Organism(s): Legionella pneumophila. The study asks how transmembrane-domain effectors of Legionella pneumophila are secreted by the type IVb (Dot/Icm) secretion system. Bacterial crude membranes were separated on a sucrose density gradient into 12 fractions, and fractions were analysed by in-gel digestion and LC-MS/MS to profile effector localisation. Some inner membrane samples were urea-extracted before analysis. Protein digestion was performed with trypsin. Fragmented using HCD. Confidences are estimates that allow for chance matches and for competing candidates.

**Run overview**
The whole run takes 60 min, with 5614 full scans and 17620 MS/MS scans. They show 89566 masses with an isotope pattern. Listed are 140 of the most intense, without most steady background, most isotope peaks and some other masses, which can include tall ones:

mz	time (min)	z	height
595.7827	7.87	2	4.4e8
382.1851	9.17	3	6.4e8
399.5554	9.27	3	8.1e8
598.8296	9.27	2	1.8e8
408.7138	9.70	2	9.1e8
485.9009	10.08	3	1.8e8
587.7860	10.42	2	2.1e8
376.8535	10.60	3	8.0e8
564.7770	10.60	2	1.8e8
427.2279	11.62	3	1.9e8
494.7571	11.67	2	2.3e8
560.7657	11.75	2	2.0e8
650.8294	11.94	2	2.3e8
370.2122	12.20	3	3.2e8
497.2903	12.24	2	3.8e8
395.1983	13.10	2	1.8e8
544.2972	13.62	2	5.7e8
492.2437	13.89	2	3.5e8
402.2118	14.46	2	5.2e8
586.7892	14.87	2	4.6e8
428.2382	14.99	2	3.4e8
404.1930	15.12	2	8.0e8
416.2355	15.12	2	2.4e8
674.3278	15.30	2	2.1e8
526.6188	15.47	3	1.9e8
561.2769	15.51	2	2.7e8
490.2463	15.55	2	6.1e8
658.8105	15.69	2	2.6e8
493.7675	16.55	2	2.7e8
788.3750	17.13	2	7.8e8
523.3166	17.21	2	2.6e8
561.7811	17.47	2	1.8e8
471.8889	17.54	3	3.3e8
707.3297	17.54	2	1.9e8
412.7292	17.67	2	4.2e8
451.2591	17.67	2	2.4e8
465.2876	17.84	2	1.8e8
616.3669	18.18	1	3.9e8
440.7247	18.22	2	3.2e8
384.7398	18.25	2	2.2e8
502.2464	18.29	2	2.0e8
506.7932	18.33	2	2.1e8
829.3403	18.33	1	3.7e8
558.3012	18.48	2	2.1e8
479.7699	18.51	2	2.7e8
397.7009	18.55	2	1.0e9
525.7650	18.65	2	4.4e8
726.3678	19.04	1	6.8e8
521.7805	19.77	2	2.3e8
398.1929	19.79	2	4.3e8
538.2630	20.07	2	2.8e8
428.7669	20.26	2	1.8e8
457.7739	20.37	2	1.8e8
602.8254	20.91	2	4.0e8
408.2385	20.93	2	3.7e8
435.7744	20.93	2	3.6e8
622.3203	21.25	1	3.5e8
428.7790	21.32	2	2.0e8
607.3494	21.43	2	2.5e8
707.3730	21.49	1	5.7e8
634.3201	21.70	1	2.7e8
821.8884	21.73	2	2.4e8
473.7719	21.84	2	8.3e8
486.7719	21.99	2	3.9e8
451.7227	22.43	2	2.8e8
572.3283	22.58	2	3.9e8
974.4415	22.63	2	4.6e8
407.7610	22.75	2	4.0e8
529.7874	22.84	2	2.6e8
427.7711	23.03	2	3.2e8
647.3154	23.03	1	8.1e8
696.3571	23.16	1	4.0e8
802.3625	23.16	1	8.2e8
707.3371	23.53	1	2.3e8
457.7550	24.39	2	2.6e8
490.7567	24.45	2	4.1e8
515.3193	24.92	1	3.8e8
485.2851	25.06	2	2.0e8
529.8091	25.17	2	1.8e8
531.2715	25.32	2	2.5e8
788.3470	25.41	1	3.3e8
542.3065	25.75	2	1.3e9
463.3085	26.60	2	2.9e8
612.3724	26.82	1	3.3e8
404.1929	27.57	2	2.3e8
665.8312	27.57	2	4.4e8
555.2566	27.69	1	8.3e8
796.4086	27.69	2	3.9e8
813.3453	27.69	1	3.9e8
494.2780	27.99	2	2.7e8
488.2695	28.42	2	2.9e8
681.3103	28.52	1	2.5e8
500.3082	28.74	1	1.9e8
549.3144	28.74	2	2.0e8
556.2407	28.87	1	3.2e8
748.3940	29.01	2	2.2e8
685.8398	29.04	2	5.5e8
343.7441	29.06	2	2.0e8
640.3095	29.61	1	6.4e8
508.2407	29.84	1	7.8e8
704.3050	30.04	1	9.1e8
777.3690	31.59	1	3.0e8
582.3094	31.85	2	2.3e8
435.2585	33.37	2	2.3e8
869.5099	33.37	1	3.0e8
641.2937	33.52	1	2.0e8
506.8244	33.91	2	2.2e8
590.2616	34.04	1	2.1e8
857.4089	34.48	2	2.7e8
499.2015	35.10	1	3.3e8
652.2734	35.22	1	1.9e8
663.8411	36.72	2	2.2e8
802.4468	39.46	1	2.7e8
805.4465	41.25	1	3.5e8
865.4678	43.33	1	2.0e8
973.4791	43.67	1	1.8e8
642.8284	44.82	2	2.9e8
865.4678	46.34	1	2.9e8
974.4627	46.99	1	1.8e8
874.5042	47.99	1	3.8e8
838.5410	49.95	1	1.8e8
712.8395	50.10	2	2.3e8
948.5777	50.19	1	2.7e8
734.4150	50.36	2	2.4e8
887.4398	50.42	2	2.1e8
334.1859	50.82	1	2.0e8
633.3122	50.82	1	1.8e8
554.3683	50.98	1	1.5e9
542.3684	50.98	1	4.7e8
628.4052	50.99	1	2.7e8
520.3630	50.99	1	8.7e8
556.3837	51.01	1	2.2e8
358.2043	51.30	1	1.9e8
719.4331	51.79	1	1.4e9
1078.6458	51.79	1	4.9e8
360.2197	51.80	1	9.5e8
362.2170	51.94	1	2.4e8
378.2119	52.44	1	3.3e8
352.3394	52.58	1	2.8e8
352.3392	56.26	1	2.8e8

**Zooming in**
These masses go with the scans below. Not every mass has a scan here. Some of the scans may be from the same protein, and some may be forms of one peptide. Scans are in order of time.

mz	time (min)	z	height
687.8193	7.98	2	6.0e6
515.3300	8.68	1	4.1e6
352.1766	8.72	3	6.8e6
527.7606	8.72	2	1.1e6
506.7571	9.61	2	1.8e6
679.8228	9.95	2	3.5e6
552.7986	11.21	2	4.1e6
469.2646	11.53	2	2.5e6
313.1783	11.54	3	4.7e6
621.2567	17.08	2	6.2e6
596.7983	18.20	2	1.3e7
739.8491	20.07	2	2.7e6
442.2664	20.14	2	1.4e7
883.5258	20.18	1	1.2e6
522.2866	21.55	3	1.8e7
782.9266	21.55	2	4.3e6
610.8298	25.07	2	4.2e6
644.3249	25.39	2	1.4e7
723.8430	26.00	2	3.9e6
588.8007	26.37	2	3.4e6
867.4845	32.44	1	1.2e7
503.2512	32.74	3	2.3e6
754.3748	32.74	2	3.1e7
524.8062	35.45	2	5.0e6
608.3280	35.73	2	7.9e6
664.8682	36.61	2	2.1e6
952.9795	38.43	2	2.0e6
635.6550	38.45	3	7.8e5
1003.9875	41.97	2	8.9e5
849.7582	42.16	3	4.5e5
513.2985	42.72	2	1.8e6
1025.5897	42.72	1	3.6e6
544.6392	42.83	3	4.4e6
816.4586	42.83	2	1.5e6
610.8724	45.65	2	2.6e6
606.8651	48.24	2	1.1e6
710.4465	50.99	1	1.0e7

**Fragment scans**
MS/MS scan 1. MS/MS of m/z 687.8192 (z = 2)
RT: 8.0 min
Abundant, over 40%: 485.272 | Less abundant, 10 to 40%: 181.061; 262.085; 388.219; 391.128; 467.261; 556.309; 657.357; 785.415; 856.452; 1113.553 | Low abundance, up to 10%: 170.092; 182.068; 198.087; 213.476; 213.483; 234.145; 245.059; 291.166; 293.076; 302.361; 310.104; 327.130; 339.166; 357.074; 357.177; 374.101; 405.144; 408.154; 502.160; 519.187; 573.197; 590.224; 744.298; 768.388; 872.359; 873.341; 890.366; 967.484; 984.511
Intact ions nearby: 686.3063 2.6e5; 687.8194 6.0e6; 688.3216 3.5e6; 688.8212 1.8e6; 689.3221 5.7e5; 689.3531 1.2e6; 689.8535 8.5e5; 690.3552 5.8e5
Hits: {"NM(+15.99)EQAQTAPPGSK": "very strong"}
From: Type II protein secretion LspD (JBJ86_02065, A0AAN5SZM8)
Peak labels:
* 198.087 = b_2-CH4SO
* 234.145 = y_2
* 245.059 = b_2-NH3
* 262.085 = b_2
* 291.166 = y_3
* 327.130 = b_3-CH4SO
* 339.166 = int. PPGS
* 374.101 = b_3-NH3
* 388.219 = y_4
* 391.128 = b_3
* 405.144 = int. M(+15.99)EQ
* 467.261 = y_5-H2O
* 485.272 = y_5
* 502.160 = b_4-NH3
* 519.187 = b_4
* 556.309 = y_6
* 573.197 = b_5-NH3
* 590.224 = b_5
* 657.357 = y_7
* 768.388 = y_8-NH3
* 785.415 = y_8
* 856.452 = y_9
* 872.359 = b_8-H2O
* 873.341 = b_8-NH3
* 890.366 = b_8
* 967.484 = y_10-NH3
* 984.511 = y_10
* 1113.553 = y_11

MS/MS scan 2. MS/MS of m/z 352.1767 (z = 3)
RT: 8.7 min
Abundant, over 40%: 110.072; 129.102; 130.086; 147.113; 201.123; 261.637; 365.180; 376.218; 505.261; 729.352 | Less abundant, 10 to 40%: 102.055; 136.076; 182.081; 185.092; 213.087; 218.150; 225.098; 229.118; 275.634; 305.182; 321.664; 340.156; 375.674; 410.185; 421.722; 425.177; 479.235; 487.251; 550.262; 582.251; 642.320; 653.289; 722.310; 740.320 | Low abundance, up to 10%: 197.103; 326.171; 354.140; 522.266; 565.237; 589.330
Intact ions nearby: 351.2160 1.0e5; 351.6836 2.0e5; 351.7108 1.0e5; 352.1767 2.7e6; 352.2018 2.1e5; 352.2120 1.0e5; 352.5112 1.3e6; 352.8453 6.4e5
Hits: {"PDLSHEASAK": "very strong"}
From: Type 4 adapter protein IcmW (icmW, Q5ZS31)
Peak labels:
* 102.055 = immonium E
* 110.072 = immonium H
* 129.102 = y_1-H2O
* 130.086 = y_1-NH3
* 147.113 = y_1
* 185.092 = a_2
* 197.103 = int. SH-CO
* 201.123 = y_2-NH3
* 213.087 = b_2
* 218.150 = y_2
* 225.098 = int. SH
* 229.118 = int. DL
* 275.634 = b_5^2
* 305.182 = y_3
* 321.664 = y_6^2
* 326.171 = b_3
* 340.156 = b_6^2
* 354.140 = int. SHE
* 365.180 = y_7^2
* 375.674 = b_7^2
* 376.218 = y_4
* 410.185 = b_8-H2O^2
* 421.722 = y_8^2
* 425.177 = int. SHEA
* 479.235 = y_9^2
* 487.251 = y_5-H2O
* 505.261 = y_5
* 522.266 = a_5
* 550.262 = b_5
* 642.320 = y_6
* 729.352 = y_7

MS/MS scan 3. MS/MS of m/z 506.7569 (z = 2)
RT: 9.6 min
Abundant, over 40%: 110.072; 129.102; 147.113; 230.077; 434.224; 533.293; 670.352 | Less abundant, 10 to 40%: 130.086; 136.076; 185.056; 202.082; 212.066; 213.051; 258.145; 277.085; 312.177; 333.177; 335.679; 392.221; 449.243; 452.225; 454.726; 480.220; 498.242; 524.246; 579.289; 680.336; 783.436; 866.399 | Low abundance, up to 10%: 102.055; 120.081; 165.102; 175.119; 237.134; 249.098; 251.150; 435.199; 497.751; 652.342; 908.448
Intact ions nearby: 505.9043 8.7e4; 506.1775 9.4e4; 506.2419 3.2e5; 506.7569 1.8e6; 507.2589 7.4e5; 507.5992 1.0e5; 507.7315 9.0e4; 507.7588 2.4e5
Hits: {"DNLHVTGEK": "very strong"}
From: Type II protein secretion LspD (JBJ86_02065, A0AAN5SZM8)
Peak labels:
* 102.055 = immonium E
* 110.072 = immonium H
* 129.102 = y_1-H2O
* 130.086 = y_1-NH3
* 147.113 = y_1
* 202.082 = a_2
* 212.066 = b_2-H2O
* 213.051 = b_2-NH3
* 230.077 = b_2
* 237.134 = int. HV
* 251.150 = int. LH
* 258.145 = y_2-H2O
* 333.177 = y_3
* 335.679 = y_6^2
* 392.221 = y_7^2
* 434.224 = y_4
* 449.243 = y_8^2
* 452.225 = a_4
* 480.220 = b_4
* 497.751 = precursor-H2O^2
* 498.242 = precursor-NH3^2
* 533.293 = y_5
* 579.289 = b_5
* 652.342 = y_6-H2O
* 670.352 = y_6
* 680.336 = b_6
* 783.436 = y_7
* 866.399 = b_8

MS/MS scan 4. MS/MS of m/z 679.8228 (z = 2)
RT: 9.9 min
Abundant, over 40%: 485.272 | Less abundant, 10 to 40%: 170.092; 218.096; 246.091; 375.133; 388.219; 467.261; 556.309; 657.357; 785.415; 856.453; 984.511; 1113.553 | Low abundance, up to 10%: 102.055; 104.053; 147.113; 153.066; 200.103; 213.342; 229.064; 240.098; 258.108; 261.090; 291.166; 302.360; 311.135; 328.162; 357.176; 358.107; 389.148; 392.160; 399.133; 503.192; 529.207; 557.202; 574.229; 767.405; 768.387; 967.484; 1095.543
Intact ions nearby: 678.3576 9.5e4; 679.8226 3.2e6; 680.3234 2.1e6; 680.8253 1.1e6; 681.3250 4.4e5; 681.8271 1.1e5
Compared with scan 1, this peptide measures about 15.99 Da lighter. The peaks in common include that scan's y_4, y_5, y_6, y_7, y_8, y_9, y_10 and y_11. Moved by the same mass: scan 1's b_2 to 246.091, b_3 to 375.133, b_4 to 503.192, b_5 to 574.229.
Hits: {"NMEQAQTAPPGSK": "very strong"}
From: Type II protein secretion LspD (JBJ86_02065, A0AAN5SZM8)
Peak labels:
* 102.055 = immonium E
* 104.053 = immonium M
* 147.113 = y_1
* 200.103 = int. QA
* 218.096 = a_2
* 229.064 = b_2-NH3
* 240.098 = int. EQ-H2O
* 246.091 = b_2
* 258.108 = int. EQ
* 261.090 = int. ME
* 291.166 = y_3
* 328.162 = int. QAQ
* 358.107 = b_3-NH3
* 375.133 = b_3
* 388.219 = y_4
* 389.148 = int. MEQ
* 467.261 = y_5-H2O
* 485.272 = y_5
* 503.192 = b_4
* 556.309 = y_6
* 557.202 = b_5-NH3
* 574.229 = b_5
* 657.357 = y_7
* 767.405 = y_8-H2O
* 768.387 = y_8-NH3
* 785.415 = y_8
* 856.453 = y_9
* 967.484 = y_10-NH3
* 984.511 = y_10
* 1095.543 = y_11-H2O
* 1113.553 = y_11

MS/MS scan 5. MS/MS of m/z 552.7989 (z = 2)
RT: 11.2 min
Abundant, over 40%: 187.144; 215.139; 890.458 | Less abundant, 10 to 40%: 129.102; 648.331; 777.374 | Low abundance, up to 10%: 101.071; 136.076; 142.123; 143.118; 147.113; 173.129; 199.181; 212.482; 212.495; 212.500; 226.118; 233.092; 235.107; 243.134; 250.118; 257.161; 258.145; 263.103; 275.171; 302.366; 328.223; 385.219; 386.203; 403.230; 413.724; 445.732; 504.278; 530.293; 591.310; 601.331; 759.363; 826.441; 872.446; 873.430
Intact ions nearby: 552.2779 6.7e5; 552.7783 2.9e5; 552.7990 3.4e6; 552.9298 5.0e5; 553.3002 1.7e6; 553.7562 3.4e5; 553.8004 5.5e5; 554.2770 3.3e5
Hits: {"TIIEGSTQQK": "very strong"}
From: Endolytic murein transglycosylase (yceG, A0A378K454)
Peak labels:
* 101.071 = immonium Q
* 129.102 = y_1-H2O
* 147.113 = y_1
* 187.144 = a_2
* 215.139 = b_2
* 243.134 = int. IE
* 257.161 = y_2-H2O
* 258.145 = y_2-NH3
* 275.171 = y_2
* 328.223 = b_3
* 385.219 = y_3-H2O
* 386.203 = y_3-NH3
* 403.230 = y_3
* 445.732 = y_8^2
* 504.278 = y_4
* 591.310 = y_5
* 648.331 = y_6
* 759.363 = y_7-H2O
* 777.374 = y_7
* 872.446 = y_8-H2O
* 873.430 = y_8-NH3
* 890.458 = y_8

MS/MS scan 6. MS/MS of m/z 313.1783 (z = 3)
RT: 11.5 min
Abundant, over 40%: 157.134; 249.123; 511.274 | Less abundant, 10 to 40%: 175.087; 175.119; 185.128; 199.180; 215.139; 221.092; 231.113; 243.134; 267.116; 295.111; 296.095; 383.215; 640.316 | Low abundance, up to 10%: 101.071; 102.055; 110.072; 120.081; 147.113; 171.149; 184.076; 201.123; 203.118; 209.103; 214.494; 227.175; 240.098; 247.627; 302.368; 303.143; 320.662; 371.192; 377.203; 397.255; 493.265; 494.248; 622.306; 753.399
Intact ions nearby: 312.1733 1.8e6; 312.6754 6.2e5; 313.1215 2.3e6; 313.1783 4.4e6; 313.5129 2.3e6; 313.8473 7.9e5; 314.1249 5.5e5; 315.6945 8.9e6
Hits: {"ALLEQAHR": "very strong"}
From: Endolytic murein transglycosylase (yceG, A0A378K454)
Peak labels:
* 101.071 = immonium Q
* 102.055 = immonium E
* 110.072 = immonium H
* 157.134 = a_2
* 175.119 = y_1
* 185.128 = b_2
* 199.180 = int. LL-CO
* 209.103 = int. AH
* 215.139 = int. LE-CO
* 227.175 = int. LL
* 243.134 = int. LE
* 247.627 = y_4-NH3^2
* 320.662 = y_5^2
* 371.192 = int. LEQ
* 377.203 = y_6^2
* 383.215 = y_3
* 493.265 = y_4-H2O
* 494.248 = y_4-NH3
* 511.274 = y_4
* 622.306 = y_5-H2O
* 640.316 = y_5
* 753.399 = y_6

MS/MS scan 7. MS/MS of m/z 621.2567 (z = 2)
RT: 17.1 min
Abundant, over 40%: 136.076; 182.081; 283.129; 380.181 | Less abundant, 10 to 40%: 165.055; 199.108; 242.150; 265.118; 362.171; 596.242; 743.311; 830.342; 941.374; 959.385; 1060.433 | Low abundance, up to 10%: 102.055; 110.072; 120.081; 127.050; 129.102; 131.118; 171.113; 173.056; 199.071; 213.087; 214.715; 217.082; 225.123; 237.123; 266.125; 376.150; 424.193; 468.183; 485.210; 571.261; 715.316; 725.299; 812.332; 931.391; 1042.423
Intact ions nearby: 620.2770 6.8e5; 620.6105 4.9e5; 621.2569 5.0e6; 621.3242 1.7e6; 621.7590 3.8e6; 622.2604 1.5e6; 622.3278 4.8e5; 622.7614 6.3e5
Hits: {"GDGTHQFSETY": "very strong"}
From: Endolytic murein transglycosylase (yceG, A0A378K454)
Peak labels:
* 102.055 = immonium E
* 110.072 = immonium H
* 120.081 = immonium F
* 136.076 = immonium Y
* 173.056 = b_2
* 182.081 = y_1
* 199.071 = int. SE-H2O
* 217.082 = int. SE
* 265.118 = y_2-H2O
* 266.125 = int. HQ
* 283.129 = y_2
* 424.193 = int. GTHQ
* 468.183 = b_5
* 596.242 = b_6
* 715.316 = a_7
* 725.299 = b_7-H2O
* 743.311 = b_7
* 812.332 = b_8-H2O
* 830.342 = b_8
* 931.391 = a_9
* 941.374 = b_9-H2O
* 959.385 = b_9
* 1042.423 = b_10-H2O
* 1060.433 = b_10

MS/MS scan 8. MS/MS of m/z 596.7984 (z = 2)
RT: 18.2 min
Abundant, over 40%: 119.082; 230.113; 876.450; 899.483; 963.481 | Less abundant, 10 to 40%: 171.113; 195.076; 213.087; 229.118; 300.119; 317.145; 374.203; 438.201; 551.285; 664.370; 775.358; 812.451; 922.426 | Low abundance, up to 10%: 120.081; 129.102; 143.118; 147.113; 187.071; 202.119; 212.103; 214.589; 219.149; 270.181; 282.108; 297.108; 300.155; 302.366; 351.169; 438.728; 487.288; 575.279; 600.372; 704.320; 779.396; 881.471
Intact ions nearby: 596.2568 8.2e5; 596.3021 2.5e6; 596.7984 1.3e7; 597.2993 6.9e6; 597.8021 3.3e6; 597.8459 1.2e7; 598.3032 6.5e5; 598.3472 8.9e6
Hits: {"TQSPDLLSGM(+15.99)K": "very strong"}
From: Type II protein secretion LspD (JBJ86_02065, A0AAN5SZM8)
Peak labels:
* 129.102 = y_1-H2O
* 147.113 = y_1
* 202.119 = a_2
* 212.103 = b_2-H2O
* 213.087 = b_2-NH3
* 229.118 = int. DL
* 230.113 = b_2
* 300.119 = b_3-NH3
* 317.145 = b_3
* 351.169 = y_3
* 374.203 = y_4-CH4SO
* 438.201 = y_4
* 438.728 = y_8^2
* 487.288 = y_5-CH4SO
* 551.285 = y_5
* 600.372 = y_6-CH4SO
* 664.370 = y_6
* 779.396 = y_7
* 812.451 = y_8-CH4SO
* 876.450 = y_8
* 899.483 = y_9-CH4SO
* 963.481 = y_9

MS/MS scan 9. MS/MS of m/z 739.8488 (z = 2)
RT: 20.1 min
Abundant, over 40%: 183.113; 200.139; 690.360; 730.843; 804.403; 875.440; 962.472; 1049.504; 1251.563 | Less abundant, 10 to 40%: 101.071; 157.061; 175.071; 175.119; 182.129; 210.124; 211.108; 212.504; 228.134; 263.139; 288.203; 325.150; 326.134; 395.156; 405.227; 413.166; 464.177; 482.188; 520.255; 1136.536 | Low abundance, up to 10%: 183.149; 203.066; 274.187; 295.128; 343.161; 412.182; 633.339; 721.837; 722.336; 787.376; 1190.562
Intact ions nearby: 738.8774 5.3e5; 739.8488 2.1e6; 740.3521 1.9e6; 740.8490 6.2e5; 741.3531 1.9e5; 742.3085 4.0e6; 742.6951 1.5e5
Hits: {"QVDSSSANGIDMVR": "very strong"}
From: Type II protein secretion LspD (JBJ86_02065, A0AAN5SZM8)
Peak labels:
* 101.071 = a_1
* 157.061 = int. SS-H2O
* 175.071 = int. SS
* 175.119 = y_1
* 200.139 = a_2
* 203.066 = int. DS
* 210.124 = b_2-H2O
* 211.108 = b_2-NH3
* 228.134 = b_2
* 274.187 = y_2
* 325.150 = b_3-H2O
* 326.134 = b_3-NH3
* 343.161 = b_3
* 405.227 = y_3
* 412.182 = b_4-H2O
* 413.166 = b_4-NH3
* 520.255 = y_4
* 633.339 = y_5
* 690.360 = y_6
* 730.843 = precursor-H2O^2
* 787.376 = y_7-NH3
* 804.403 = y_7
* 875.440 = y_8
* 962.472 = y_9
* 1049.504 = y_10
* 1136.536 = y_11
* 1251.563 = y_12

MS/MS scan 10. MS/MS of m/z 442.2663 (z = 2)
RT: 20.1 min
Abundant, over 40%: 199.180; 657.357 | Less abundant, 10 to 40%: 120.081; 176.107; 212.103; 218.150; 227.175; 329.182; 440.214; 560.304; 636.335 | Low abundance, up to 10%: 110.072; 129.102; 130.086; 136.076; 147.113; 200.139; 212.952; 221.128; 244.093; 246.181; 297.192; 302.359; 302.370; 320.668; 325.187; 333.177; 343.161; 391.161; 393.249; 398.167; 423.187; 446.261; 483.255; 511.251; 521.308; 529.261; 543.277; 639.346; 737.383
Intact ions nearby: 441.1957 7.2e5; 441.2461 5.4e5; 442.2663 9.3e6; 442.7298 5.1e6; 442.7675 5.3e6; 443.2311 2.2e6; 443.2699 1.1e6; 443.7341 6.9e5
Hits: {"IIPNIDAK": "very strong"}
From: Type II protein secretion LspD (JBJ86_02065, A0AAN5SZM8)
Peak labels:
* 129.102 = y_1-H2O
* 130.086 = y_1-NH3
* 147.113 = y_1
* 199.180 = a_2
* 200.139 = y_2-H2O
* 212.103 = int. PN
* 218.150 = y_2
* 227.175 = b_2
* 320.668 = y_6-NH3^2
* 325.187 = int. IPN
* 329.182 = y_6^2
* 333.177 = y_3
* 343.161 = int. NID
* 440.214 = int. PNID
* 446.261 = y_4
* 511.251 = int. PNIDA
* 543.277 = y_5-NH3
* 560.304 = y_5
* 639.346 = y_6-H2O
* 657.357 = y_6

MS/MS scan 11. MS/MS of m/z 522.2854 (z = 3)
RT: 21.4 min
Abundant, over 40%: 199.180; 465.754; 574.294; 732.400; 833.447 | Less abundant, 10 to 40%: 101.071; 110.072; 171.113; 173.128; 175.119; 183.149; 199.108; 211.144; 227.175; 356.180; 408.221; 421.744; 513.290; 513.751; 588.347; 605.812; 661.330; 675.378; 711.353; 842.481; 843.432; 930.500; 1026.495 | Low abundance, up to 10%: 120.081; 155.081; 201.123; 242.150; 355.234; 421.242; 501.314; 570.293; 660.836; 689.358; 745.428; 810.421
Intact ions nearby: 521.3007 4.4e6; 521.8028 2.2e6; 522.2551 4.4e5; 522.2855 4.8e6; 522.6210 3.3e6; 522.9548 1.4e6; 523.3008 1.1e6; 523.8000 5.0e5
Hits: {"LLQAIDTVHPGSASR": "very strong"}
From: Type 4 adapter protein IcmW (icmW, Q5ZS31)
Peak labels:
* 101.071 = immonium Q
* 110.072 = immonium H
* 175.119 = y_1
* 199.180 = a_2
* 227.175 = b_2
* 355.234 = b_3
* 356.180 = y_7^2
* 513.751 = y_10^2
* 570.293 = y_11^2
* 574.294 = y_6
* 605.812 = y_12^2
* 660.836 = y_13-H2O^2
* 661.330 = y_13-NH3^2
* 711.353 = y_7
* 810.421 = y_8
* 1026.495 = y_10

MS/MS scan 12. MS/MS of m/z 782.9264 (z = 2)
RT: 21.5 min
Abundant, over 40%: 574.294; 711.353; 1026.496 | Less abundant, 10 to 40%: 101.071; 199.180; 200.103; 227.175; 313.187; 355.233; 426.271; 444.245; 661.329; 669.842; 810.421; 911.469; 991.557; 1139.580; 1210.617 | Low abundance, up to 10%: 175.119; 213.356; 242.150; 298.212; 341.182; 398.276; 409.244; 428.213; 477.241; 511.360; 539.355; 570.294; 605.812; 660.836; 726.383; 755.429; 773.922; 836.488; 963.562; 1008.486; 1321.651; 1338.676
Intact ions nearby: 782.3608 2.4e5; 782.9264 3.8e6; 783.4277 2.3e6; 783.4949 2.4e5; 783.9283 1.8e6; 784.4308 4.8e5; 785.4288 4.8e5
The same neutral mass as scan 11, in a different charge state and at about the same time. The peaks in common include that scan's b_3, y_1, y_6, y_7, y_8, y_10, y_11^2 and y_12^2.
Hits: {"LLQAIDTVHPGSASR": "very strong"}
From: Type 4 adapter protein IcmW (icmW, Q5ZS31)
Peak labels:
* 101.071 = immonium Q
* 175.119 = y_1
* 199.180 = a_2
* 200.103 = int. QA
* 227.175 = b_2
* 242.150 = int. LQ
* 313.187 = int. LQA
* 355.233 = b_3
* 398.276 = a_4
* 409.244 = b_4-NH3
* 426.271 = b_4
* 428.213 = int. QAID
* 477.241 = y_5
* 511.360 = a_5
* 539.355 = b_5
* 570.294 = y_11^2
* 574.294 = y_6
* 605.812 = y_12^2
* 660.836 = y_13-H2O^2
* 661.329 = y_13-NH3^2
* 669.842 = y_13^2
* 711.353 = y_7
* 726.383 = y_14^2
* 755.429 = b_7
* 773.922 = precursor-H2O^2
* 810.421 = y_8
* 836.488 = b_8-H2O
* 911.469 = y_9
* 963.562 = a_9
* 991.557 = b_9
* 1008.486 = y_10-H2O
* 1026.496 = y_10
* 1139.580 = y_11
* 1210.617 = y_12
* 1321.651 = y_13-NH3
* 1338.676 = y_13

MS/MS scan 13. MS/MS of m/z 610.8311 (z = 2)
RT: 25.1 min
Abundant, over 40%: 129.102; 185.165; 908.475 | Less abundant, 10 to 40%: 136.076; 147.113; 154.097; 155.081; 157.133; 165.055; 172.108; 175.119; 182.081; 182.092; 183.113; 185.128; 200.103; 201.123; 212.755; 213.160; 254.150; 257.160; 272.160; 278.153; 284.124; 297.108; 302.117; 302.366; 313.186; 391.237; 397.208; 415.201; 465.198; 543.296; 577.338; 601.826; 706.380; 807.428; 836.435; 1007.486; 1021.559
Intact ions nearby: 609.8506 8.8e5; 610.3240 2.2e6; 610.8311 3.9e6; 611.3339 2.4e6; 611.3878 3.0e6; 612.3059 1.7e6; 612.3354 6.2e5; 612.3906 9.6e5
Hits: {"QAITTESVLMK": "very strong"}
From: Small ribosomal subunit protein bS6 (rpsF, Q5ZV48)
Peak labels:
* 129.102 = y_1-H2O
* 147.113 = y_1
* 172.108 = a_2
* 182.092 = b_2-H2O
* 200.103 = b_2
* 278.153 = y_2
* 313.186 = b_3
* 391.237 = y_3
* 397.208 = b_4-NH3
* 577.338 = y_5
* 601.826 = precursor-H2O^2
* 706.380 = y_6
* 807.428 = y_7
* 908.475 = y_8
* 1021.559 = y_9

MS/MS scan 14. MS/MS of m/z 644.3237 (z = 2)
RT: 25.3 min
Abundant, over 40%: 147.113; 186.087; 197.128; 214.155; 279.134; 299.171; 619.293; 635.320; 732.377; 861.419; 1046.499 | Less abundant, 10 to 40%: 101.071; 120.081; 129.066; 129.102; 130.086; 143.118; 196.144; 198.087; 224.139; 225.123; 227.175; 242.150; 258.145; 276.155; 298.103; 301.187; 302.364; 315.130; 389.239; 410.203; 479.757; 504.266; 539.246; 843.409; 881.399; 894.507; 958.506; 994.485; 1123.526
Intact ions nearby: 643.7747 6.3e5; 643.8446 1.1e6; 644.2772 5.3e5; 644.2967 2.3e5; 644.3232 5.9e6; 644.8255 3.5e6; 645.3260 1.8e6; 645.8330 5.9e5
Hits: {"QLGQELDDIEK": "very strong"}
From: Type 4 adapter protein IcmW (icmW, Q5ZS31)
Peak labels:
* 101.071 = a_1
* 129.102 = y_1-H2O
* 130.086 = y_1-NH3
* 147.113 = y_1
* 186.087 = int. GQ
* 214.155 = a_2
* 224.139 = b_2-H2O
* 225.123 = b_2-NH3
* 242.150 = b_2
* 258.145 = y_2-H2O
* 276.155 = y_2
* 299.171 = b_3
* 315.130 = int. GQE
* 389.239 = y_3
* 410.203 = b_4-NH3
* 504.266 = y_4
* 539.246 = b_5-NH3
* 619.293 = y_5
* 635.320 = precursor-H2O^2
* 732.377 = y_6
* 843.409 = y_7-H2O
* 861.419 = y_7
* 881.399 = b_8-H2O
* 994.485 = b_9-H2O
* 1046.499 = y_9
* 1123.526 = b_10-H2O

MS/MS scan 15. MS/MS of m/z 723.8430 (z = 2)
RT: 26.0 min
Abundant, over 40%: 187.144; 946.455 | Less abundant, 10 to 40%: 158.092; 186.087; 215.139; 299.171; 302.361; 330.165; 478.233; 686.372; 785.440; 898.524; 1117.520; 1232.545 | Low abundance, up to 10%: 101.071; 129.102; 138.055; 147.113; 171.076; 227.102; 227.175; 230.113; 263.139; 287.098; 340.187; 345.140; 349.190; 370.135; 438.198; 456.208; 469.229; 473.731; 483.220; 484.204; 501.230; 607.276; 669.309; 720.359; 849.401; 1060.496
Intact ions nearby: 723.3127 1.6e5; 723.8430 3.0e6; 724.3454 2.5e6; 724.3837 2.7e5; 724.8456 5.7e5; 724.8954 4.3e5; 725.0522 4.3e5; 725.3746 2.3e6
Hits: {"TLDGNPELEEAMK": "very strong"}
From: Type 4 adapter protein IcmW (icmW, Q5ZS31)
Peak labels:
* 129.102 = y_1-H2O
* 147.113 = y_1
* 187.144 = a_2
* 215.139 = b_2
* 227.102 = int. PE
* 287.098 = int. DGN
* 330.165 = b_3
* 340.187 = int. PEL
* 349.190 = y_3
* 469.229 = int. PELE
* 473.731 = y_8^2
* 478.233 = y_4
* 483.220 = b_5-H2O
* 484.204 = b_5-NH3
* 501.230 = b_5
* 607.276 = y_5
* 669.309 = int. PELEEA
* 720.359 = y_6
* 849.401 = y_7
* 946.455 = y_8
* 1060.496 = y_9
* 1117.520 = y_10
* 1232.545 = y_11

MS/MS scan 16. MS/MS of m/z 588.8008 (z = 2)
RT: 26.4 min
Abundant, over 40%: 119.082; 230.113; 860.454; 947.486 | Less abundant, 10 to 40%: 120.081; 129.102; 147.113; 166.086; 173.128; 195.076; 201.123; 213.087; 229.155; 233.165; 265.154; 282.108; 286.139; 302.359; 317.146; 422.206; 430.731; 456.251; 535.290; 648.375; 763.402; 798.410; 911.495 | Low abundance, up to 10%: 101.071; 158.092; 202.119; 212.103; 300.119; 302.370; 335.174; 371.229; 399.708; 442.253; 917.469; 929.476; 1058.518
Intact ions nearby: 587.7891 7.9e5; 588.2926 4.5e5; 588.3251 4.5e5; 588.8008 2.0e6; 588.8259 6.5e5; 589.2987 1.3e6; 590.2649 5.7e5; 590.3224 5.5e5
Relative to scan 8, this peptide measures about 16.00 Da lighter. Recurring here: scan 8's b_2, b_3 and y_1. Shifted by that mass: that scan's y_3 to 335.174, y_4 to 422.206, y_5 to 535.290, y_6 to 648.375, y_7 to 763.402.
Hits: {"TQSPDLLSGMK": "very strong"}
From: Type II protein secretion LspD (JBJ86_02065, A0AAN5SZM8)
Peak labels:
* 101.071 = immonium Q
* 129.102 = y_1-H2O
* 147.113 = y_1
* 173.128 = int. LS-CO
* 201.123 = int. LS
* 202.119 = a_2
* 212.103 = b_2-H2O
* 213.087 = b_2-NH3
* 230.113 = b_2
* 300.119 = b_3-NH3
* 317.146 = b_3
* 335.174 = y_3
* 371.229 = int. LLSG
* 422.206 = y_4
* 430.731 = y_8^2
* 535.290 = y_5
* 648.375 = y_6
* 763.402 = y_7
* 860.454 = y_8
* 929.476 = y_9-H2O
* 947.486 = y_9
* 1058.518 = y_10-NH3

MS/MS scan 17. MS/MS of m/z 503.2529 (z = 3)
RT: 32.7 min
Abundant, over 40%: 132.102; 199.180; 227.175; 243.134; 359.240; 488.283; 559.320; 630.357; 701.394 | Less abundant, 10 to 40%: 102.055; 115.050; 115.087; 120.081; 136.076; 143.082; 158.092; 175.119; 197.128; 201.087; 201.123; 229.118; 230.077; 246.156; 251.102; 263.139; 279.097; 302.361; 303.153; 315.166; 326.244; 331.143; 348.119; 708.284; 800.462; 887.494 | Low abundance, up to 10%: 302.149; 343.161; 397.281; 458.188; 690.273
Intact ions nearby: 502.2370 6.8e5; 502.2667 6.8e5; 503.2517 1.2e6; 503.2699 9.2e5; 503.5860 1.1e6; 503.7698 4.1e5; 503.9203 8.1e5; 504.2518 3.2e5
Hits: {"GGDIDYSVAAAELAR": "very strong"}
From: ATP synthase epsilon chain (atpC, Q5ZRA2)
Peak labels:
* 102.055 = immonium E
* 115.050 = b_2
* 115.087 = int. AA-CO
* 136.076 = immonium Y
* 143.082 = int. AA
* 158.092 = y_1-NH3
* 175.119 = y_1
* 201.087 = int. AE
* 201.123 = int. DI-CO
* 229.118 = int. DI
* 230.077 = b_3
* 243.134 = int. EL
* 246.156 = y_2
* 251.102 = int. YS
* 279.097 = int. DY
* 315.166 = a_4
* 343.161 = b_4
* 359.240 = y_3
* 458.188 = b_5
* 488.283 = y_4
* 559.320 = y_5
* 630.357 = y_6
* 690.273 = b_7-H2O
* 701.394 = y_7
* 708.284 = b_7
* 800.462 = y_8
* 887.494 = y_9

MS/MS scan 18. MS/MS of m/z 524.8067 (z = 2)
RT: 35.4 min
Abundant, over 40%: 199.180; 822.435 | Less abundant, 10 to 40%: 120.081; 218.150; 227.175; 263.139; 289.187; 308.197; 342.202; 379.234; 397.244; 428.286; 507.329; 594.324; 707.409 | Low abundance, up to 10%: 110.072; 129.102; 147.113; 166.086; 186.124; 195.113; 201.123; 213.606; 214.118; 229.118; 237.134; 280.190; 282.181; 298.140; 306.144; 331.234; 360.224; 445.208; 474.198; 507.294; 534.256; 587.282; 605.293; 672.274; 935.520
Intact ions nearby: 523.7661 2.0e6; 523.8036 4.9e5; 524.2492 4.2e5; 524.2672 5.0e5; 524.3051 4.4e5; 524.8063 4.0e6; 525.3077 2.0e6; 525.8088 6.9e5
Hits: {"LIDLSFAAAK": "very strong"}
From: Endolytic peptidoglycan transglycosylase RlpA (rlpA_2, A0A128X648)
Peak labels:
* 120.081 = immonium F
* 129.102 = y_1-H2O
* 147.113 = y_1
* 199.180 = a_2
* 201.123 = y_2-NH3
* 214.118 = int. AAA
* 218.150 = y_2
* 227.175 = b_2
* 229.118 = int. ID
* 289.187 = y_3
* 306.144 = int. SFA
* 342.202 = b_3
* 360.224 = y_4
* 507.294 = y_5
* 594.324 = y_6
* 707.409 = y_7
* 822.435 = y_8
* 935.520 = y_9

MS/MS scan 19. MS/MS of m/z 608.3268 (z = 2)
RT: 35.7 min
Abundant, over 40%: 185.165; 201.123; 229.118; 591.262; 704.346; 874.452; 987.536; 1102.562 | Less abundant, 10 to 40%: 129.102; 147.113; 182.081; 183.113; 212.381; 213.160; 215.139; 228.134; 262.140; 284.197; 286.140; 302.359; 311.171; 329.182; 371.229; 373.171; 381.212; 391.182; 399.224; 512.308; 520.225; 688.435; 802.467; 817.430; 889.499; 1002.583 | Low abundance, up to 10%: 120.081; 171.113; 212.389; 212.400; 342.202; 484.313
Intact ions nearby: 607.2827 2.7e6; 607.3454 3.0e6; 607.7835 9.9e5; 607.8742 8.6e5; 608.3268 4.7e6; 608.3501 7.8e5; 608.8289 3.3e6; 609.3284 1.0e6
Hits: {"IDLGLLAEEDK": "very strong"}
From: Type 4 adapter protein IcmW (icmW, Q5ZS31)
Peak labels:
* 129.102 = y_1-H2O
* 147.113 = y_1
* 171.113 = int. LG
* 201.123 = a_2
* 229.118 = b_2
* 262.140 = y_2
* 284.197 = int. LGL
* 286.140 = int. DLG
* 342.202 = b_3
* 371.229 = a_4
* 373.171 = y_3-H2O
* 381.212 = b_4-H2O
* 391.182 = y_3
* 399.224 = b_4
* 484.313 = a_5
* 512.308 = b_5
* 520.225 = y_4
* 591.262 = y_5
* 704.346 = y_6
* 817.430 = y_7
* 874.452 = y_8
* 987.536 = y_9
* 1102.562 = y_10

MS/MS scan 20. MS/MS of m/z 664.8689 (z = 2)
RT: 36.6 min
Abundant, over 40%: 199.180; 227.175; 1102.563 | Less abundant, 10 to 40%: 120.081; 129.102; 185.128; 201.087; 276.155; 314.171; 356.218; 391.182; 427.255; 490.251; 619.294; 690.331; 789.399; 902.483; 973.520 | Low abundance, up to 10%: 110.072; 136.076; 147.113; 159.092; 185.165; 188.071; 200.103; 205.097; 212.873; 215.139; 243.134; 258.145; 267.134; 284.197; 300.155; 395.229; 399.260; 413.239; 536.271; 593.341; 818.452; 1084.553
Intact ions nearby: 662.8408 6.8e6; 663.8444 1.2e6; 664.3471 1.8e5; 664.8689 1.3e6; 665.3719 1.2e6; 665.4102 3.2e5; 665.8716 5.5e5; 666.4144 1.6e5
Hits: {"LIEALVAEVDEK": "very strong"}
From: Type II protein secretion LspD (JBJ86_02065, A0AAN5SZM8)
Peak labels:
* 129.102 = y_1-H2O
* 147.113 = y_1
* 185.128 = int. AL
* 199.180 = a_2
* 201.087 = int. EA
* 215.139 = int. IE-CO
* 227.175 = b_2
* 243.134 = int. IE
* 258.145 = y_2-H2O
* 276.155 = y_2
* 284.197 = int. ALV
* 300.155 = int. VAE
* 314.171 = int. IEA
* 356.218 = b_3
* 391.182 = y_3
* 399.260 = a_4
* 413.239 = int. EALV
* 427.255 = b_4
* 490.251 = y_4
* 619.294 = y_5
* 690.331 = y_6
* 789.399 = y_7
* 902.483 = y_8
* 973.520 = y_9
* 1084.553 = y_10-H2O
* 1102.563 = y_10

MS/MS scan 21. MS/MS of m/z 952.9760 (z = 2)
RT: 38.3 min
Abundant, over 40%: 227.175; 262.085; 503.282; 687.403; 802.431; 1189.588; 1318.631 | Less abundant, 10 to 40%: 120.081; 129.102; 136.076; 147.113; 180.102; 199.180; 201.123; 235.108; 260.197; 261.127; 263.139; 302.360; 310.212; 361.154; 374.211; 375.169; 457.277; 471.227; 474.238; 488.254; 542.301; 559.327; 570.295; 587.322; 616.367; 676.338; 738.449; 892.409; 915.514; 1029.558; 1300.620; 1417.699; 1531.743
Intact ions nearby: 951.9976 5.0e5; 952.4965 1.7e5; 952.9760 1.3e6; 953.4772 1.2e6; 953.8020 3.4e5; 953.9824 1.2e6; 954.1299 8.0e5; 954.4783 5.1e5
Hits: {"ILM(+15.99)NVEC(+57.02)NLDALNEIK": "very strong"}
From: Small ribosomal subunit protein bS6 (rpsF, Q5ZV48)
Peak labels:
* 129.102 = y_1-H2O
* 147.113 = y_1
* 199.180 = a_2
* 227.175 = b_2
* 260.197 = y_2
* 261.127 = int. LM(+15.99)
* 262.085 = int. M(+15.99)N
* 310.212 = b_3-CH4SO
* 361.154 = int. M(+15.99)NV
* 374.211 = b_3
* 375.169 = int. LM(+15.99)N
* 471.227 = b_4-NH3
* 474.238 = int. LM(+15.99)NV
* 488.254 = b_4
* 503.282 = y_4
* 559.327 = a_5
* 570.295 = b_5-NH3
* 587.322 = b_5
* 616.367 = y_5
* 687.403 = y_6
* 802.431 = y_7
* 915.514 = y_8
* 1029.558 = y_9
* 1189.588 = y_10
* 1300.620 = y_11-H2O
* 1318.631 = y_11
* 1417.699 = y_12
* 1531.743 = y_13

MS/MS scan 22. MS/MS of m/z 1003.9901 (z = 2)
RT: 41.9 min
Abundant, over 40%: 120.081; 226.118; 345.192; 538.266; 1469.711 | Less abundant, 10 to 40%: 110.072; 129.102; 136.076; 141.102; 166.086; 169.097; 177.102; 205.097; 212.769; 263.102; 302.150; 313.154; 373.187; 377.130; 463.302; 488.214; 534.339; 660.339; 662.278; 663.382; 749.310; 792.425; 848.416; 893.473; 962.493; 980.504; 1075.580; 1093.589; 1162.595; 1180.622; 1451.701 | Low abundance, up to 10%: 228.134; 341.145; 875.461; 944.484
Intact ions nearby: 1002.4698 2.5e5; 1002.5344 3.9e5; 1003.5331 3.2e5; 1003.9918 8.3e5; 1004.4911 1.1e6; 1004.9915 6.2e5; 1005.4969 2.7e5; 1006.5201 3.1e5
Hits: {"VLIHAEETSLSSSDPAGFF": "very strong"}
From: Type 4 adapter protein IcmW (icmW, Q5ZS31)
Peak labels:
* 110.072 = immonium H
* 120.081 = immonium F
* 141.102 = int. PA-CO
* 166.086 = y_1
* 169.097 = int. PA
* 177.102 = int. GF-CO
* 205.097 = int. GF
* 226.118 = int. PAG
* 313.154 = y_2
* 341.145 = int. DPAG
* 373.187 = int. PAGF
* 377.130 = int. SSSD
* 463.302 = b_4
* 534.339 = b_5
* 538.266 = y_5
* 663.382 = b_6
* 792.425 = b_7
* 875.461 = b_8-H2O
* 893.473 = b_8
* 962.493 = b_9-H2O
* 980.504 = b_9
* 1075.580 = b_10-H2O
* 1093.589 = b_10
* 1180.622 = b_11
* 1451.701 = b_14-H2O
* 1469.711 = b_14

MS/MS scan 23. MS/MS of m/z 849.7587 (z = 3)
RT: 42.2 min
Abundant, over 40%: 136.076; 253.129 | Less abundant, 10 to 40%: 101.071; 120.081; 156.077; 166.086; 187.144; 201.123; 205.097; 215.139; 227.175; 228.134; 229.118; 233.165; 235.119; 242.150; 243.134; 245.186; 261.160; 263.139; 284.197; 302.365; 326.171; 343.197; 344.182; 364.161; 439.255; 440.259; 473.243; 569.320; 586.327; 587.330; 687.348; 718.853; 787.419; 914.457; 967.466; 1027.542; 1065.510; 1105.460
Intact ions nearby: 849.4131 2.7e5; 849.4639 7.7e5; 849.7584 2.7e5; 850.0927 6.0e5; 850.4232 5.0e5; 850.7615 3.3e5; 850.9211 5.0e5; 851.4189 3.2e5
Hits: {"ITLQGGTQDIYYVQGGMLEVQPH": "strong"}
From: ATP synthase epsilon chain (atpC, Q5ZRA2)
Peak labels:
* 101.071 = immonium Q
* 136.076 = immonium Y
* 156.077 = y_1
* 187.144 = a_2
* 215.139 = b_2
* 235.119 = y_2-H2O
* 253.129 = y_2
* 343.197 = int. TLQ
* 364.161 = y_3-NH3
* 439.255 = b_4-NH3
* 473.243 = int. MLEV
* 914.457 = b_9
* 967.466 = y_9
* 1027.542 = b_10

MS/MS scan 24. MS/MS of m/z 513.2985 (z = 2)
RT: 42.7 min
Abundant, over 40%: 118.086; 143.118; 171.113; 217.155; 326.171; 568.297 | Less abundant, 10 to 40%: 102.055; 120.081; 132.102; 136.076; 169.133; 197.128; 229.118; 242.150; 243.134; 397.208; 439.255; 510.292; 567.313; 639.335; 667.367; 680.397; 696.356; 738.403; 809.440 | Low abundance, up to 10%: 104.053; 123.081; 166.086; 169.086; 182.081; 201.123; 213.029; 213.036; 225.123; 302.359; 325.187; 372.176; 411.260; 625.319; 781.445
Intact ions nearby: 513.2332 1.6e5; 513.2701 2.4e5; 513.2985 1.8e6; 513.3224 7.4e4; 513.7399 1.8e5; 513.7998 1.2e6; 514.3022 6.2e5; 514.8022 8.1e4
Hits: {"GIAPVEIEVV": "strong"}
From: Endolytic peptidoglycan transglycosylase RlpA (rlpA_2, A0A128X648)
Peak labels:
* 102.055 = immonium E
* 118.086 = y_1
* 143.118 = a_2
* 169.133 = int. PV-CO
* 171.113 = b_2
* 197.128 = int. PV
* 201.123 = int. VE-CO
* 217.155 = y_2
* 225.123 = int. EI-H2O
* 229.118 = int. VE
* 242.150 = b_3
* 243.134 = int. EI
* 326.171 = int. PVE
* 372.176 = int. EIE
* 397.208 = int. APVE
* 439.255 = int. PVEI
* 567.313 = b_6
* 568.297 = int. PVEIE
* 667.367 = int. PVEIEV
* 680.397 = b_7
* 781.445 = a_8
* 809.440 = b_8

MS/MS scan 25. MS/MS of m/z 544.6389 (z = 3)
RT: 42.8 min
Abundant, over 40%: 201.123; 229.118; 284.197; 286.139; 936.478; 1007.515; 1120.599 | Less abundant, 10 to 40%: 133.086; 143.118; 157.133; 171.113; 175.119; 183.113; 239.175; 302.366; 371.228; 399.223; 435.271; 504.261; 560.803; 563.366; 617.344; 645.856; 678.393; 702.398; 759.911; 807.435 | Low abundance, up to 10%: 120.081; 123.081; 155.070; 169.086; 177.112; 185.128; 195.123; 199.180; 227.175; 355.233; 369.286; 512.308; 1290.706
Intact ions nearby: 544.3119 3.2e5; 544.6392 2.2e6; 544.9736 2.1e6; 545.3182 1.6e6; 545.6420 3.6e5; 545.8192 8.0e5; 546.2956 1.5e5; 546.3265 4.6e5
Relative to scan 19, this peptide measures about 416.26 Da heavier. Recurring here: that scan's b_2, b_4 and b_5. Moved by the same mass: scan 19's y_1 to 563.366 (y_4 here), y_2 to 678.393 (y_5 here), y_3 to 807.435 (y_6 here), y_4 to 936.478 (y_7 here), y_5 to 1007.515 (y_8 here).
Hits: {"IDLGLLAEEDKFIR": "very strong"}
From: Type 4 adapter protein IcmW (icmW, Q5ZS31)
Peak labels:
* 120.081 = immonium F
* 143.118 = int. LG-CO
* 157.133 = int. LA-CO
* 171.113 = int. LG
* 175.119 = y_1
* 185.128 = int. LA
* 199.180 = int. LL-CO
* 201.123 = a_2
* 227.175 = int. LL
* 229.118 = b_2
* 284.197 = int. LGL
* 286.139 = int. DLG
* 355.233 = int. GLLA
* 371.228 = a_4
* 399.223 = b_4
* 435.271 = y_3
* 504.261 = y_8^2
* 512.308 = b_5
* 560.803 = y_9^2
* 563.366 = y_4
* 617.344 = y_10^2
* 645.856 = y_11^2
* 678.393 = y_5
* 702.398 = y_12^2
* 759.911 = y_13^2
* 807.435 = y_6
* 936.478 = y_7
* 1007.515 = y_8
* 1120.599 = y_9
* 1290.706 = y_11

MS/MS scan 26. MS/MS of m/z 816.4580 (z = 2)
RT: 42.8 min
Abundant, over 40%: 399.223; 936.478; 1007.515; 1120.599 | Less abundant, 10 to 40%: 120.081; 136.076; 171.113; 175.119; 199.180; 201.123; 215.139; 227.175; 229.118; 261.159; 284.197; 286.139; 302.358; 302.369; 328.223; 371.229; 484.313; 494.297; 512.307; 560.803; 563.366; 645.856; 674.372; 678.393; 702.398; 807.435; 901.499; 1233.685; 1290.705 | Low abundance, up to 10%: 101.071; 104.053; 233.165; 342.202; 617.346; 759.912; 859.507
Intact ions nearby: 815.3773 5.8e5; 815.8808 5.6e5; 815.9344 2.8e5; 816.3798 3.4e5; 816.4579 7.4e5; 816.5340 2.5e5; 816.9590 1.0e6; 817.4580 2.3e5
The same neutral mass as scan 25, at another charge and at about the same time. Recurring here: that scan's y_8, y_9, y_9^2, y_10^2, y_11, y_11^2, y_12^2 and y_13^2.
Hits: {"IDLGLLAEEDKFIR": "very strong"}
From: Type 4 adapter protein IcmW (icmW, Q5ZS31)
Peak labels:
* 120.081 = immonium F
* 171.113 = int. LG
* 175.119 = y_1
* 199.180 = int. LL-CO
* 201.123 = a_2
* 227.175 = int. LL
* 229.118 = b_2
* 233.165 = int. FI-CO
* 261.159 = int. FI
* 284.197 = int. LGL
* 286.139 = int. DLG
* 342.202 = b_3
* 371.229 = a_4
* 399.223 = b_4
* 484.313 = a_5
* 494.297 = b_5-H2O
* 512.307 = b_5
* 560.803 = y_9^2
* 563.366 = y_4
* 617.346 = y_10^2
* 645.856 = y_11^2
* 678.393 = y_5
* 702.398 = y_12^2
* 759.912 = y_13^2
* 807.435 = y_6
* 936.478 = y_7
* 1007.515 = y_8
* 1120.599 = y_9
* 1233.685 = y_10
* 1290.705 = y_11

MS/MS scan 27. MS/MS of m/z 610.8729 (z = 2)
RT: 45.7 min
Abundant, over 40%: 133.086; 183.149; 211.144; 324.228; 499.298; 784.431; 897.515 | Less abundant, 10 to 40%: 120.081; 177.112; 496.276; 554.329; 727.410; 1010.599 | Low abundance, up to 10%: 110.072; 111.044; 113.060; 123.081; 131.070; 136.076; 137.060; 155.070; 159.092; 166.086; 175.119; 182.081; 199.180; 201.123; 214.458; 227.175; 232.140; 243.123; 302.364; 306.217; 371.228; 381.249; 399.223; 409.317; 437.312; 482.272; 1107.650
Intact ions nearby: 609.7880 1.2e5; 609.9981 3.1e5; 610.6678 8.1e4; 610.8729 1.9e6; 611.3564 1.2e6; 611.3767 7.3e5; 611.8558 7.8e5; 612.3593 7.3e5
Hits: {"LPILGDIPGIGR": "very strong"}
From: Type II protein secretion LspD (JBJ86_02065, A0AAN5SZM8)
Peak labels:
* 175.119 = y_1
* 183.149 = a_2
* 199.180 = int. IL-CO
* 211.144 = b_2
* 227.175 = int. IL
* 232.140 = y_2
* 306.217 = b_3-H2O
* 324.228 = b_3
* 381.249 = int. PILG
* 399.223 = int. ILGD
* 409.317 = a_4
* 437.312 = b_4
* 482.272 = y_5-NH3
* 496.276 = int. PILGD
* 499.298 = y_5
* 554.329 = y_11^2
* 727.410 = y_7
* 784.431 = y_8
* 897.515 = y_9
* 1010.599 = y_10
* 1107.650 = y_11

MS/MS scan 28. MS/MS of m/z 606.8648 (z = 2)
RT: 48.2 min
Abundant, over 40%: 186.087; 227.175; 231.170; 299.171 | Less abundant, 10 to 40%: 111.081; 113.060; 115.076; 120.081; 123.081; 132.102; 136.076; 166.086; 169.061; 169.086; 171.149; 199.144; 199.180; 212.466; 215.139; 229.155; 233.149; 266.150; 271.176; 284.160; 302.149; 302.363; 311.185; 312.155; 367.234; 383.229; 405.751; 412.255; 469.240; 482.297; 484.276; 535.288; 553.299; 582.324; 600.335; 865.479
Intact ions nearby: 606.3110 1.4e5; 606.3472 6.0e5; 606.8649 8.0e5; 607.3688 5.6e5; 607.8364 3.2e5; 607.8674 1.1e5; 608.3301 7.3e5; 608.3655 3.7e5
Hits: {"ANILSTPSVVVL": "very strong"}
From: Type II protein secretion LspD (JBJ86_02065, A0AAN5SZM8)
Peak labels:
* 132.102 = y_1
* 169.061 = b_2-NH3
* 186.087 = b_2
* 231.170 = y_2
* 266.150 = int. PSV-H2O
* 271.176 = a_3
* 284.160 = int. PSV
* 299.171 = b_3
* 383.229 = int. PSVV
* 412.255 = b_4
* 482.297 = int. PSVVV
* 582.324 = b_6-H2O
* 600.335 = b_6
* 865.479 = b_9-H2O

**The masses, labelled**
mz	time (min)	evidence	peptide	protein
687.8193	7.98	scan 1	NM(+15.99)EQAQTAPPGSK	Type II protein secretion LspD (A0AAN5SZM8)
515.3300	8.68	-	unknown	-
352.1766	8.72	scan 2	PDLSHEASAK	icmW
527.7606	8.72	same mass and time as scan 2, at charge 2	PDLSHEASAK	icmW
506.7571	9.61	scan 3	DNLHVTGEK	Type II protein secretion LspD (A0AAN5SZM8)
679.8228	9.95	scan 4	NMEQAQTAPPGSK	Type II protein secretion LspD (A0AAN5SZM8)
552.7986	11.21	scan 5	TIIEGSTQQK	yceG
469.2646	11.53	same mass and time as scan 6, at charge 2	ALLEQAHR	yceG
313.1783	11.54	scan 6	ALLEQAHR	yceG
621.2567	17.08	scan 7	GDGTHQFSETY	yceG
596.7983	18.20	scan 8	TQSPDLLSGM(+15.99)K	Type II protein secretion LspD (A0AAN5SZM8)
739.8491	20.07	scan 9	QVDSSSANGIDMVR	Type II protein secretion LspD (A0AAN5SZM8)
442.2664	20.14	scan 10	IIPNIDAK	Type II protein secretion LspD (A0AAN5SZM8)
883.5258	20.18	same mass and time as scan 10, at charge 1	IIPNIDAK	Type II protein secretion LspD (A0AAN5SZM8)
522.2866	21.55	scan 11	LLQAIDTVHPGSASR	icmW
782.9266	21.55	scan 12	LLQAIDTVHPGSASR	icmW
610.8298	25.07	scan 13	QAITTESVLMK	rpsF
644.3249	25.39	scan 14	QLGQELDDIEK	icmW
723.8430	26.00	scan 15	TLDGNPELEEAMK	icmW
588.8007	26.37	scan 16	TQSPDLLSGMK	Type II protein secretion LspD (A0AAN5SZM8)
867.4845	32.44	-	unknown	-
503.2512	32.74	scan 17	GGDIDYSVAAAELAR	atpC
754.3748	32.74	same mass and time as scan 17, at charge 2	GGDIDYSVAAAELAR	atpC
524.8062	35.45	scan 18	LIDLSFAAAK	Endolytic peptidoglycan transglycosylase RlpA (A0A128X648)
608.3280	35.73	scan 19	IDLGLLAEEDK	icmW
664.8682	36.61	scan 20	LIEALVAEVDEK	Type II protein secretion LspD (A0AAN5SZM8)
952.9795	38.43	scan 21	ILM(+15.99)NVEC(+57.02)NLDALNEIK	rpsF
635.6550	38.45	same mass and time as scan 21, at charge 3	ILM(+15.99)NVEC(+57.02)NLDALNEIK	rpsF
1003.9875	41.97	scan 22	VLIHAEETSLSSSDPAGFF	icmW
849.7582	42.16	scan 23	ITLQGGTQDIYYVQGGMLEVQPH	atpC
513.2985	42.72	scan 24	GIAPVEIEVV	Endolytic peptidoglycan transglycosylase RlpA (A0A128X648)
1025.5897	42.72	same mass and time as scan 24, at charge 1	GIAPVEIEVV	Endolytic peptidoglycan transglycosylase RlpA (A0A128X648)
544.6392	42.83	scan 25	IDLGLLAEEDKFIR	icmW
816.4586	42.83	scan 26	IDLGLLAEEDKFIR	icmW
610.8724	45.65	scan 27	LPILGDIPGIGR	Type II protein secretion LspD (A0AAN5SZM8)
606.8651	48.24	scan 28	ANILSTPSVVVL	Type II protein secretion LspD (A0AAN5SZM8)
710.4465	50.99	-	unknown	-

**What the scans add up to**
- Scans 1, 3, 4, 8, 9, 10, 16, 20, 27 and 28: 8 peptides of Type II protein secretion LspD (JBJ86_02065, A0AAN5SZM8). These scans cover residues 121-133, 204-222, 286-299, 504-515, 565-576, 693-704 and 732-740 of its 791 residues.
- Scans 2, 11, 12, 14, 15, 19, 22, 25 and 26: 7 peptides of Type 4 adapter protein IcmW (icmW, Q5ZS31). These scans cover residues 2-11, 35-72 and 85-118 of its 151 residues.
- Scans 5, 6 and 7: 3 peptides of Endolytic murein transglycosylase (yceG, A0A378K454). These scans cover residues 117-126, 173-180 and 307-317 of its 332 residues.
- Scans 13 and 21: 2 peptides of Small ribosomal subunit protein bS6 (rpsF, Q5ZV48). These scans cover residues 60-75 and 94-104 of its 112 residues.
- Scans 17 and 23: 2 peptides of ATP synthase epsilon chain (atpC, Q5ZRA2). These scans cover residues 53-75 and 110-124 of its 140 residues.
- Scans 18 and 24: 2 peptides of Endolytic peptidoglycan transglycosylase RlpA (rlpA_2, A0A128X648). These scans cover residues 136-145 and 151-160 of its 160 residues.